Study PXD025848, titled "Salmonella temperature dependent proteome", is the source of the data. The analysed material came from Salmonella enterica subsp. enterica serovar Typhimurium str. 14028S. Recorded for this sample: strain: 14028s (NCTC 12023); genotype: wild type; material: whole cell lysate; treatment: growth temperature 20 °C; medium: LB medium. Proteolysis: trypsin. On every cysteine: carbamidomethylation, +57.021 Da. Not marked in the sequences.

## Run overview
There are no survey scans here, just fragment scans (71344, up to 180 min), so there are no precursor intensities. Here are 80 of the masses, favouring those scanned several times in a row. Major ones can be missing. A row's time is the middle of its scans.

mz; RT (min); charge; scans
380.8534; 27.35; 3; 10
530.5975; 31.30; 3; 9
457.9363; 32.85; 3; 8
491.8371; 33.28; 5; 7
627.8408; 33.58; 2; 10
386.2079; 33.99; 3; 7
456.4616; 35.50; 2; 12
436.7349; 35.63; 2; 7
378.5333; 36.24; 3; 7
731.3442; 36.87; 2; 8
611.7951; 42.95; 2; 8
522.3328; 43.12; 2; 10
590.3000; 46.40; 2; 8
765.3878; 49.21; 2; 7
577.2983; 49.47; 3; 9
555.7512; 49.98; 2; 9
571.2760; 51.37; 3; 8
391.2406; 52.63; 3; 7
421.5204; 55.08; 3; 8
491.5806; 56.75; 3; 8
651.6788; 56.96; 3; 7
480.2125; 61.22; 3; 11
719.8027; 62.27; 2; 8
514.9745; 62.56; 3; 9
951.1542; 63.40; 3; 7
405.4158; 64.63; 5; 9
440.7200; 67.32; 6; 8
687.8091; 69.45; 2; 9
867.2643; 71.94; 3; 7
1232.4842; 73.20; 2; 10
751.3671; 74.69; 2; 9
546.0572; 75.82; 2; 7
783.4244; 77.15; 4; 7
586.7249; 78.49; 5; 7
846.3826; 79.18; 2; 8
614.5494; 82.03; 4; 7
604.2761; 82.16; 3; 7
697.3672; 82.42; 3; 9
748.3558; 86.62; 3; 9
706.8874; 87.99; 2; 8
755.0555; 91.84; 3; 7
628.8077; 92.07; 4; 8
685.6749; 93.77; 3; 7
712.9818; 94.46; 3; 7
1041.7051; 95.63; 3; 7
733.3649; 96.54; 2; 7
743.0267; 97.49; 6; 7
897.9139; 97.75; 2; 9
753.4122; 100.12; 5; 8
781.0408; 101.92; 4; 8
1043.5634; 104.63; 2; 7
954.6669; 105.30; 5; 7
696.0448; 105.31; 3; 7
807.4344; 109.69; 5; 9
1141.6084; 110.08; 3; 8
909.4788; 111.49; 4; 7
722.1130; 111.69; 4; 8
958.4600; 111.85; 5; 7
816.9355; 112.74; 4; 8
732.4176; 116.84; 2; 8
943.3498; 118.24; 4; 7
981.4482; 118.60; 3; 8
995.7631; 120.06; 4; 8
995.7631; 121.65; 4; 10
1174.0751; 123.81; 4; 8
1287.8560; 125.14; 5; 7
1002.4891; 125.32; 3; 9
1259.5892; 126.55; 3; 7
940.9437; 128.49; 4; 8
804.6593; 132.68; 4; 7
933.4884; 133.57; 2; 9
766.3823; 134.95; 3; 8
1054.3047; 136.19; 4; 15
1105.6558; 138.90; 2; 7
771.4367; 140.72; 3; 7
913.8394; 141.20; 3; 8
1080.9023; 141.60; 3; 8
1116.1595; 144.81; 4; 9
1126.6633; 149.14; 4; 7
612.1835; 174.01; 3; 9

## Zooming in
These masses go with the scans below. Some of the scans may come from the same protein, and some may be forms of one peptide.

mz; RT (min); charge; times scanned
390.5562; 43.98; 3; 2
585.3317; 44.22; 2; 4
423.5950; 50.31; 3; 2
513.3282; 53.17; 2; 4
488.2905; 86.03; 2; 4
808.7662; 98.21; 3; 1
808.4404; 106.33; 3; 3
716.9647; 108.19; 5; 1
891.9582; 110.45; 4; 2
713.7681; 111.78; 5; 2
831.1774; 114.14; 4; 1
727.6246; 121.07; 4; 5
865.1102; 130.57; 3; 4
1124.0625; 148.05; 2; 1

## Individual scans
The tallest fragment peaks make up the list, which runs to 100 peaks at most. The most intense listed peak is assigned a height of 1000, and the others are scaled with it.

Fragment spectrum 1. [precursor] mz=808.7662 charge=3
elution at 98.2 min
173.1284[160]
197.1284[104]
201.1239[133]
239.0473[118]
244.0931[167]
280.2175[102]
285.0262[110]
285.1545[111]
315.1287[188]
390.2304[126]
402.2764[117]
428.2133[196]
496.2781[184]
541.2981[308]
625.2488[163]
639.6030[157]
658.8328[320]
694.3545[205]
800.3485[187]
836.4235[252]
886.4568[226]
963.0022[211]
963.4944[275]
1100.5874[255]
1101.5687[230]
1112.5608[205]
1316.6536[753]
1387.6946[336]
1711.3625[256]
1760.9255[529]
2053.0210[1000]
Ions assigned: 390.2304 y4+, 1100.5874 y11+, 1316.6536 y13+, 658.8328 y13++, 1387.6946 y14+, 694.3545 y14++, 836.4235 y18++, 428.2133 b4+, 541.2981 b5+, 285.1545 internal GGGI, 315.1287 internal ADQ
Ranked matches:
1. IADQLIVGGGIAN[Deamidated]TFVAAQGHSVGK	likely
2. IADQLIVGGGIANTFVAAQ[Deamidated]GHSVGK	long shot
These differ only in where the modification sits.

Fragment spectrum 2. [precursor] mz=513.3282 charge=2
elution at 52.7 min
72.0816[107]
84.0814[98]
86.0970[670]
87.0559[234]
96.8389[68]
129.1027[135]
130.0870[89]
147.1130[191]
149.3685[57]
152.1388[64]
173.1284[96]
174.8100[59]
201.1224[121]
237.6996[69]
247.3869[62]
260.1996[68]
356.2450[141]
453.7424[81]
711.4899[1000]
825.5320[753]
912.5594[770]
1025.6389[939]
Ions assigned: 147.1130 y1+, 711.4899 y6+, 356.2450 y6++, 825.5320 y7+, 912.5594 y8+, 201.1224 b2+, 129.1027 y1-H2O+, 130.0870 y1-NH3+, 173.1284 a2+, 1025.6389 p+, 72.0816 V immonium, 84.0814 K-NH3 immonium, 86.0970 L/I immonium, 87.0559 N immonium
Ranked matches:
1. LSNPVRLVK	near certain

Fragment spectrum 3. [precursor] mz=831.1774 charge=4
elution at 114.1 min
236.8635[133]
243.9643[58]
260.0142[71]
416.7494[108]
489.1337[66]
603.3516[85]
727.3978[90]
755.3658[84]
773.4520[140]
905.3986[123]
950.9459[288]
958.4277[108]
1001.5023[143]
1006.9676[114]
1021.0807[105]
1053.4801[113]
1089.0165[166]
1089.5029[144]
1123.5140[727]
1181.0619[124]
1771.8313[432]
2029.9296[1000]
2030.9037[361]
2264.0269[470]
Ions assigned: 416.7494 y7++, 1771.8313 b16+, 950.9459 b17++, 2029.9296 b18+, 2264.0269 b20+, 1123.5140 b20-H2O++
Ranked matches:
1. VMVTSHLGRPTEGEYNEEFSLLPVVNYLK	toss-up

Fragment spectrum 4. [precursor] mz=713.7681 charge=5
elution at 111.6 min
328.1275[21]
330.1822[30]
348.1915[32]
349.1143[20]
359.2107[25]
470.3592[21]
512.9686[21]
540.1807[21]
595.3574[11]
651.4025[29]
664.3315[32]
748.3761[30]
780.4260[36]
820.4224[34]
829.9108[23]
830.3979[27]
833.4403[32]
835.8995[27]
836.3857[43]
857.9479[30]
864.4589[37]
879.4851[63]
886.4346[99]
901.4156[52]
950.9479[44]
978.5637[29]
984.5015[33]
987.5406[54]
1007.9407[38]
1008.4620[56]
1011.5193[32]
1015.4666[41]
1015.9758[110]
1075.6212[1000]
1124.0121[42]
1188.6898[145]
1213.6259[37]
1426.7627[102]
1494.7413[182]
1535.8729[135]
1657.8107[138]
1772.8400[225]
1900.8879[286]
Ions assigned: 780.4260 y6+, 879.4851 y7+, 978.5637 y8+, 1075.6212 y9+, 359.2107 y9+++, 1188.6898 y10+, 651.4025 y11++, 1535.8729 y13+, 330.1822 b3+, 1494.7413 b14+, 1657.8107 b15+, 886.4346 b16++, 1900.8879 b17+, 950.9479 b17++, 1015.4666 b18++, 1124.0121 b20-NH3++, 348.1915 internal FSL
Ranked matches:
1. VMVTSHLGRPTEGEYNEEFSLLPVVNYLKDK	very likely

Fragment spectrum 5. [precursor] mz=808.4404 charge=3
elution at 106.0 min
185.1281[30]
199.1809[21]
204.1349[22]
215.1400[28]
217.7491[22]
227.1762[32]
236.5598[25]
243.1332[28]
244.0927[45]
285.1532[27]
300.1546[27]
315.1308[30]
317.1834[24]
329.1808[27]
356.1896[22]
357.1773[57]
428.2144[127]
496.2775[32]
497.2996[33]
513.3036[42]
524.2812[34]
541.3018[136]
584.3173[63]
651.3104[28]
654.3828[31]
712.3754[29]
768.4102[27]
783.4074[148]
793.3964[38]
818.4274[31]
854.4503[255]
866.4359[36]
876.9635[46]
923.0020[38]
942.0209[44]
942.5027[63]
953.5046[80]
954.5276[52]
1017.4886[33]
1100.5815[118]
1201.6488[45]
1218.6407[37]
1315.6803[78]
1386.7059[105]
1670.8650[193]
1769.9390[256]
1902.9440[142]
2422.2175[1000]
Ions assigned: 204.1349 y2+, 584.3173 y6+, 712.3754 y7+, 783.4074 y8+, 854.4503 y9+, 953.5046 y10+, 1100.5815 y11+, 1201.6488 y12+, 1315.6803 y13+, 1386.7059 y14+, 1670.8650 y18+, 1769.9390 y19+, 942.0209 y20++, 185.1281 b2+, 300.1546 b3+, 428.2144 b4+, 541.3018 b5+, 654.3828 b6+, 876.9635 y19-NH3++, 524.2812 b5-NH3+, 513.3036 a5+, 199.1809 internal LI-CO, 227.1762 internal LI, 244.0927 internal DQ, 315.1308 internal ADQ, 357.1773 internal DQL
Ranked matches:
1. IADQLIVGGGIANTFVAAQGHSVGK	near certain

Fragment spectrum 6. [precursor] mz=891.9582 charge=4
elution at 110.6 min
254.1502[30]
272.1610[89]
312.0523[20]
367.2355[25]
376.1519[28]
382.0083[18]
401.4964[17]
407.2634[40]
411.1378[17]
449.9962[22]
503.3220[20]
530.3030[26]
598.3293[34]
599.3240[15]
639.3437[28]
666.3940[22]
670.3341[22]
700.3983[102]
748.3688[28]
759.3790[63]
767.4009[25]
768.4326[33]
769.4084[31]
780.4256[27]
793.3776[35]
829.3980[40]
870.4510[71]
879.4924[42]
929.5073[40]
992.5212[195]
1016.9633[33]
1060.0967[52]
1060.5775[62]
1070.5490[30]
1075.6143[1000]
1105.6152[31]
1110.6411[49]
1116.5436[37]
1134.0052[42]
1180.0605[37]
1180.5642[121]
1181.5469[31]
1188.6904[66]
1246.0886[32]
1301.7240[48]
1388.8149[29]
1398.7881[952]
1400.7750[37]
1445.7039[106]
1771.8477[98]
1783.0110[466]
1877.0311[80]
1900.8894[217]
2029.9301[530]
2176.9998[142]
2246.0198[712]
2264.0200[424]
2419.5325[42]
The same neutral mass as scan 4, in a different charge state. Recurring here: that scan's b17+, y6+, y7+, y9+ and y10+.
Ions assigned: 503.3220 y4+, 780.4256 y6+, 879.4924 y7+, 1075.6143 y9+, 1188.6904 y10+, 1388.8149 y12+, 829.3980 b15++, 1771.8477 b16+, 1900.8894 b17+, 2029.9301 b18+, 2176.9998 b19+, 2264.0200 b20+, 1060.5775 b10-H2O+, 2246.0198 b20-H2O+, 1180.0605 b21-H2O++
Ranked matches:
1. VMVTSHLGRPTEGEYNEEFSLLPVVNYLKDK	very likely
Further peaks fit a co-eluting peptide: GITLPPVIPAGPNNPLGR (2+, m/z 892.02): 272.1610 b3+, 992.5212 y10+, 1105.6152 y11+, 1398.7881 y14+

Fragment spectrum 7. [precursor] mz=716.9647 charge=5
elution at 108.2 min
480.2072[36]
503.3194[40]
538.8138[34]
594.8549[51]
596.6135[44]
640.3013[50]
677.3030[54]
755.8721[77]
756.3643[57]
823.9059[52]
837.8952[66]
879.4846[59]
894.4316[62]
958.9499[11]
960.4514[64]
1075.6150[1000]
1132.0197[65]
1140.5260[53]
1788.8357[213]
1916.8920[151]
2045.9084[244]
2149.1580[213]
Compared with scan 4, the neutral mass is about 15.98 Da heavier. The peaks in common include scan 4's y7+ and y9+. Moved by the same mass, divided by the ion's charge: that scan's b16++ to 894.4316, b17+ to 1916.8920, b17++ to 958.9499.
Ions assigned: 503.3194 y4+, 879.4846 y7+, 1075.6150 y9+, 594.8549 y10++, 755.8721 b14++, 894.4316 b16++, 596.6135 b16+++, 1916.8920 b17+, 958.9499 b17++, 2045.9084 b18+, 1140.5260 b20++, 1132.0197 b20-NH3++
Ranked matches:
1. VM[Oxidation]VTSHLGRPTEGEYNEEFSLLPVVNYLKDK	very likely

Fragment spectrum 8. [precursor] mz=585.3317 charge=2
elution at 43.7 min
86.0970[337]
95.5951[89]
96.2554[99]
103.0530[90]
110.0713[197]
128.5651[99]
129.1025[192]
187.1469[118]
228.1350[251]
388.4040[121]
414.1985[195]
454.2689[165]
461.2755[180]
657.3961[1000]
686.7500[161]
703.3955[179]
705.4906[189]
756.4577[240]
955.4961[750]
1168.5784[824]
Ions assigned: 461.2755 y4+, 657.3961 y6+, 756.4577 y7+, 414.1985 b4+, 129.1025 y1-H2O+, 454.2689 internal PVKE, 86.0970 L/I immonium
Ranked matches:
1. ADLNVPVKEGK	very likely

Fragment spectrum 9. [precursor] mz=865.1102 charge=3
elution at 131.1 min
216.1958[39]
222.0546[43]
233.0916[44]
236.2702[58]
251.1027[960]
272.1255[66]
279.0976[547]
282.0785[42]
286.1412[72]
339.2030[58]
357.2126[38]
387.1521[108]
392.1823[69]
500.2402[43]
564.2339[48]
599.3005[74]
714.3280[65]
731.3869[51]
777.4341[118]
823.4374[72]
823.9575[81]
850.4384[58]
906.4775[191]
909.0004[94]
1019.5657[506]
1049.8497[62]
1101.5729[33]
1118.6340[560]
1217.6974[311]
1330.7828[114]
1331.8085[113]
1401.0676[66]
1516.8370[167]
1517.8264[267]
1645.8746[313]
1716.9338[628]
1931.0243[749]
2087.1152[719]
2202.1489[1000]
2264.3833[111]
Ions assigned: 777.4341 y6+, 906.4775 y7+, 1019.5657 y8+, 1118.6340 y9+, 1217.6974 y10+, 1330.7828 y11+, 1516.8370 y13+, 1645.8746 y14+, 823.4374 y14++, 1716.9338 y15+, 1931.0243 y17+, 2087.1152 y19+, 2202.1489 y20+, 1101.5729 y20++, 279.0976 b2+, 392.1823 b3+, 564.2339 b5+, 251.1027 a2+, 272.1255 internal DGV, 286.1412 internal LDG, 387.1521 internal DGVD
Ranked matches:
1. DYLDGVDVAEGELVVLENVRFNK	near certain

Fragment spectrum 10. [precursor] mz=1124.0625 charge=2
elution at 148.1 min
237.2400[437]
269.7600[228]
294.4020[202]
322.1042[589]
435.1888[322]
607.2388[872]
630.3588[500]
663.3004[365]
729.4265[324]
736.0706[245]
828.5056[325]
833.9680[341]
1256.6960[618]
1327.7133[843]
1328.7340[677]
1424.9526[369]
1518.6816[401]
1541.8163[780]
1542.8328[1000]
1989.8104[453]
Ions assigned: 630.3588 y5+, 729.4265 y6+, 828.5056 y7+, 1256.6960 y11+, 1327.7133 y12+, 1541.8163 y14+, 322.1042 b2+, 435.1888 b3+, 607.2388 b5+, 1518.6816 b14+, 1542.8328 y14+ isotope
Ranked matches:
1. [Carbamyl]-DYLDGVDVAEGELVVLENVR	long shot

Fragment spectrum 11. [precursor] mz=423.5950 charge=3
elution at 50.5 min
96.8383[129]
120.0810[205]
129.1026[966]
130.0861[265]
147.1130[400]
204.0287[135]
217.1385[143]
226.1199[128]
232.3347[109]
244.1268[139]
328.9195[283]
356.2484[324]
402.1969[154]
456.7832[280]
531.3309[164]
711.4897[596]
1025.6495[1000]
Compared with scan 2, the neutral mass is about 243.12 Da heavier. Recurring here: that scan's y1+, y6+ and y6++.
Ions assigned: 147.1130 y1+, 711.4897 y6+, 356.2484 y6++, 456.7832 y8++, 1025.6495 y9+, 244.1268 b2+, 129.1026 y1-H2O+, 130.0861 y1-NH3+, 226.1199 b2-H2O+
Ranked matches:
1. DKLSNPVRLVK	very likely

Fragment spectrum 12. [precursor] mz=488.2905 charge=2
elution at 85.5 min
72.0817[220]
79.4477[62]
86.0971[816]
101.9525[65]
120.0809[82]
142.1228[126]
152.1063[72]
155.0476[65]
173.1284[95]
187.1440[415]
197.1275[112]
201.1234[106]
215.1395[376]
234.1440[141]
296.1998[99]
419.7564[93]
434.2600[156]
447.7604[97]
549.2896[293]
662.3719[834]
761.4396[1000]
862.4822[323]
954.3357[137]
Ions assigned: 234.1440 y2+, 434.2600 y4+, 549.2896 y5+, 662.3719 y6+, 761.4396 y7+, 862.4822 y8+, 215.1395 b2+, 197.1275 b2-H2O+, 296.1998 b3-H2O+, 187.1440 a2+, 173.1284 internal TV-CO, 201.1234 internal TV, 72.0817 V immonium, 86.0971 L/I immonium
Ranked matches:
1. LTVLDSLSK	near certain

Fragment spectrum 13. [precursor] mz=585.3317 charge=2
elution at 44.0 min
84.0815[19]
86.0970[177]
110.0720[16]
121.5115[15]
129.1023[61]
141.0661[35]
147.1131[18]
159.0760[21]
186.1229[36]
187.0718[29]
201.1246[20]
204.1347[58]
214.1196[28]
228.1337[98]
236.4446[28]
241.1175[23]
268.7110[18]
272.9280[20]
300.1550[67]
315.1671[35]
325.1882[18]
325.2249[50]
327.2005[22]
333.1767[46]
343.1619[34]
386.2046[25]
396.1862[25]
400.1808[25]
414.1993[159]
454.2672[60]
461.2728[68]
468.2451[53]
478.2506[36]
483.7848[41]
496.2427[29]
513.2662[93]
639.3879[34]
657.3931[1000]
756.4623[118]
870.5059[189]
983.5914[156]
The same precursor as scan 8 and at about the same time. Shared peaks include that scan's b4+, y4+, y6+ and y7+.
Ions assigned: 147.1131 y1+, 204.1347 y2+, 333.1767 y3+, 461.2728 y4+, 657.3931 y6+, 756.4623 y7+, 870.5059 y8+, 983.5914 y9+, 187.0718 b2+, 300.1550 b3+, 414.1993 b4+, 513.2662 b5+, 129.1023 y1-H2O+, 186.1229 y2-H2O+, 315.1671 y3-H2O+, 639.3879 y6-H2O+, 483.7848 y9-NH3++, 396.1862 b4-H2O+, 496.2427 b5-NH3+, 159.0760 a2+, 386.2046 a4+, 214.1196 internal NV, 228.1337 internal LN, 325.2249 internal PVK, 327.2005 internal LNV, 343.1619 internal DLN, 454.2672 internal PVKE, 84.0815 K-NH3 immonium, 86.0970 L/I immonium
Ranked matches:
1. ADLNVPVKEGK	near certain

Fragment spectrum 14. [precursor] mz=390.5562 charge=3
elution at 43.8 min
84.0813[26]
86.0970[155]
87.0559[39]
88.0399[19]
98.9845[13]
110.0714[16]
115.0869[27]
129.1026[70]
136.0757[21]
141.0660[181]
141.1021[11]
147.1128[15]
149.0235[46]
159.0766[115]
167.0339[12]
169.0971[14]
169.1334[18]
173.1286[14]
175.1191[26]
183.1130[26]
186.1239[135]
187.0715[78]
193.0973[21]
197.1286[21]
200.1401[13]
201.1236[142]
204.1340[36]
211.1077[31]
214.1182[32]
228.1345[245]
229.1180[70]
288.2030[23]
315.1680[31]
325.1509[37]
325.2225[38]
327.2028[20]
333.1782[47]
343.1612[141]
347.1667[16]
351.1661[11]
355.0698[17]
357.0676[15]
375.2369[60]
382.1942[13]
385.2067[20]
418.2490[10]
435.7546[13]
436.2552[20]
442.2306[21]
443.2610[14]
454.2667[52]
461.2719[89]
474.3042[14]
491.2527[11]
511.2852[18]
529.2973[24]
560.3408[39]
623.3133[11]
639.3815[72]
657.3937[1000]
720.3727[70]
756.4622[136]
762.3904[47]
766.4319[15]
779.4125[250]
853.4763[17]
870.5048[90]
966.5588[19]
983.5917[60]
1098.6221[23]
Same neutral mass as scan 8, at another charge and at about the same time. Recurring here: that scan's y4+, y6+ and y7+.
Ions assigned: 147.1128 y1+, 204.1340 y2+, 333.1782 y3+, 461.2719 y4+, 560.3408 y5+, 657.3937 y6+, 756.4622 y7+, 870.5048 y8+, 435.7546 y8++, 983.5917 y9+, 1098.6221 y10+, 187.0715 b2+, 129.1026 y1-H2O+, 186.1239 y2-H2O+, 315.1680 y3-H2O+, 443.2610 y4-H2O+, 639.3815 y6-H2O+, 853.4763 y8-NH3+, 966.5588 y9-NH3+, 159.0766 a2+, 169.1334 internal VP-CO, 197.1286 internal VP, 200.1401 internal LN-CO, 201.1236 internal DL-CO, 214.1182 internal NV, 228.1345 internal LN, 229.1180 internal DL, 325.2225 internal PVK, 327.2028 internal LNV, 343.1612 internal DLN, 442.2306 internal DLNV, 454.2667 internal PVKE, 511.2852 internal PVKEG, 84.0813 K-NH3 immonium, 86.0970 L/I immonium, 87.0559 N immonium, 88.0399 D immonium
Ranked matches:
1. ADLNVPVKEGK	near certain

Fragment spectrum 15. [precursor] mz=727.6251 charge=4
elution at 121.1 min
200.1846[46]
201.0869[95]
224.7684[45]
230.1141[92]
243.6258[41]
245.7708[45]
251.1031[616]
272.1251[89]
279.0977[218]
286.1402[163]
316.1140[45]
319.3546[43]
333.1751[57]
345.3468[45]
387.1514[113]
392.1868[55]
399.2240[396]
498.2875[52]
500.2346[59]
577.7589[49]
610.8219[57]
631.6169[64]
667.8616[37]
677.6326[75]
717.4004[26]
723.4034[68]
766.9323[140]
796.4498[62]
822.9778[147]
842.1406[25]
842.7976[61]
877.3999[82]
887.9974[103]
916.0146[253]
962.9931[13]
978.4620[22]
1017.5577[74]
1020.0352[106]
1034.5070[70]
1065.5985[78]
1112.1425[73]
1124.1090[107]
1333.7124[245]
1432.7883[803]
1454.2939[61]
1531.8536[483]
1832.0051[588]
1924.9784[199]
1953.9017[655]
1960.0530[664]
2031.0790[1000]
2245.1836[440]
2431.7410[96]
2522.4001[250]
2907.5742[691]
Compared with scan 9, the neutral mass is about 314.16 Da heavier. Shared peaks include scan 9's b2+ and b3+. Moved by the same mass: that scan's y8+ to 1333.7124 (y11+ here), y9+ to 1432.7883 (y12+ here), y10+ to 1531.8536 (y13+ here), y14+ to 1960.0530 (y17+ here), y15+ to 2031.0790 (y18+ here).
Ions assigned: 333.1751 y3+, 610.8219 y10++, 1333.7124 y11+, 1432.7883 y12+, 1531.8536 y13+, 822.9778 y14++, 916.0146 y16++, 1960.0530 y17+, 2031.0790 y18+, 1065.5985 y19++, 2245.1836 y20+, 279.0977 b2+, 392.1868 b3+, 877.3999 b8+, 251.1031 a2+, 201.0869 internal AE, 272.1251 internal DGV, 286.1402 internal LDG, 316.1140 internal EGE, 387.1514 internal DGVD, 399.2240 internal GELV
Ranked matches:
1. DYLDGVDVAEGELVVLENVRFNKGEK	near certain

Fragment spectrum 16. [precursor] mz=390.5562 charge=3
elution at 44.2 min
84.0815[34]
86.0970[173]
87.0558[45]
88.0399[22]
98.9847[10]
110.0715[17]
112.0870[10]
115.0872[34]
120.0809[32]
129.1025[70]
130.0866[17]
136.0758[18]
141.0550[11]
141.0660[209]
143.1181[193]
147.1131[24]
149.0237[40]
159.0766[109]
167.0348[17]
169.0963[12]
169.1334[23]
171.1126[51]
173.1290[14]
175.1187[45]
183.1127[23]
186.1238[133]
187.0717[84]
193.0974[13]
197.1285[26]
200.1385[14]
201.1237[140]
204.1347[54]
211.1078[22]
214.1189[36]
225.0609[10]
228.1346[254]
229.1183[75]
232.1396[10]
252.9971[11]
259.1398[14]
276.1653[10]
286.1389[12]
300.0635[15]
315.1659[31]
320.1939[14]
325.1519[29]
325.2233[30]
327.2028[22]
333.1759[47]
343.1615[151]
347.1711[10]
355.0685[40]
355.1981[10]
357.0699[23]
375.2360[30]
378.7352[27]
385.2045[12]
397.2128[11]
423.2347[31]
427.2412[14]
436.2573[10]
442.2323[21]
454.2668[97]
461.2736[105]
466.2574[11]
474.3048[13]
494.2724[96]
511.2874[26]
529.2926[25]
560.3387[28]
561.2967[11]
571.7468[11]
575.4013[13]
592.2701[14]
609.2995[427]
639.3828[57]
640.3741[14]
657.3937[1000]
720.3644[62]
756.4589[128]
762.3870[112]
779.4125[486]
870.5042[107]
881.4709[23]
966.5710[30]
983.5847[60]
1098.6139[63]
The same precursor as scan 14 and at about the same time. Shared peaks include that scan's y3+, y4+, y5+, y6+, y7+, y8+, y9+ and y10+.
Ions assigned: 147.1131 y1+, 204.1347 y2+, 333.1759 y3+, 461.2736 y4+, 560.3387 y5+, 657.3937 y6+, 756.4589 y7+, 378.7352 y7++, 870.5042 y8+, 983.5847 y9+, 1098.6139 y10+, 187.0717 b2+, 129.1025 y1-H2O+, 130.0866 y1-NH3+, 186.1238 y2-H2O+, 315.1659 y3-H2O+, 639.3828 y6-H2O+, 640.3741 y6-NH3+, 320.1939 y6-H2O++, 427.2412 y8-NH3++, 966.5710 y9-NH3+, 159.0766 a2+, 325.2233 internal PVK, 327.2028 internal LNV, 343.1615 internal DLN, 442.2323 internal DLNV, 454.2668 internal PVKE, 511.2874 internal PVKEG, 84.0815 K-NH3 immonium, 86.0970 L/I immonium, 87.0558 N immonium, 88.0399 D immonium
Ranked matches:
1. ADLNVPVKEGK	near certain

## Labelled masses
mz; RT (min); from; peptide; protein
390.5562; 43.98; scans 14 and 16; ADLNVPVKEGK; pgk
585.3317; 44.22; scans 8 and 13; ADLNVPVKEGK; pgk
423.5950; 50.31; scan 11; DKLSNPVRLVK; pgk
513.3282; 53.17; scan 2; LSNPVRLVK; pgk
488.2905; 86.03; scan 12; LTVLDSLSK; pgk
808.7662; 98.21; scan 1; IADQLIVGGGIAN[Deamidated]TFVAAQGHSVGK (site uncertain); pgk
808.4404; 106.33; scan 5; IADQLIVGGGIANTFVAAQGHSVGK; pgk
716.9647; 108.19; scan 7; VM[Oxidation]VTSHLGRPTEGEYNEEFSLLPVVNYLKDK; pgk
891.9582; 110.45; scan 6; VMVTSHLGRPTEGEYNEEFSLLPVVNYLKDK; pgk
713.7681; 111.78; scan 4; VMVTSHLGRPTEGEYNEEFSLLPVVNYLKDK; pgk
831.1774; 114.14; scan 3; VMVTSHLGRPTEGEYNEEFSLLPVVNYLK (uncertain); pgk, if the peptide is right
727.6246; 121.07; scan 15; DYLDGVDVAEGELVVLENVRFNKGEK; pgk
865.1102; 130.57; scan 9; DYLDGVDVAEGELVVLENVRFNK; pgk
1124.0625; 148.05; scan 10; [Carbamyl]-DYLDGVDVAEGELVVLENVR (only a guess); pgk, if the peptide is right

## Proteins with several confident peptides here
- Scans 1, 2, 4, 5, 6, 7, 8, 9, 11, 12, 13, 14, 15 and 16: 8 peptides of Phosphoglycerate kinase (pgk, P65702). These scans cover residues 20-30, 54-119 and 198-231 of its 387 residues. Scans 3 and 10 may belong here too.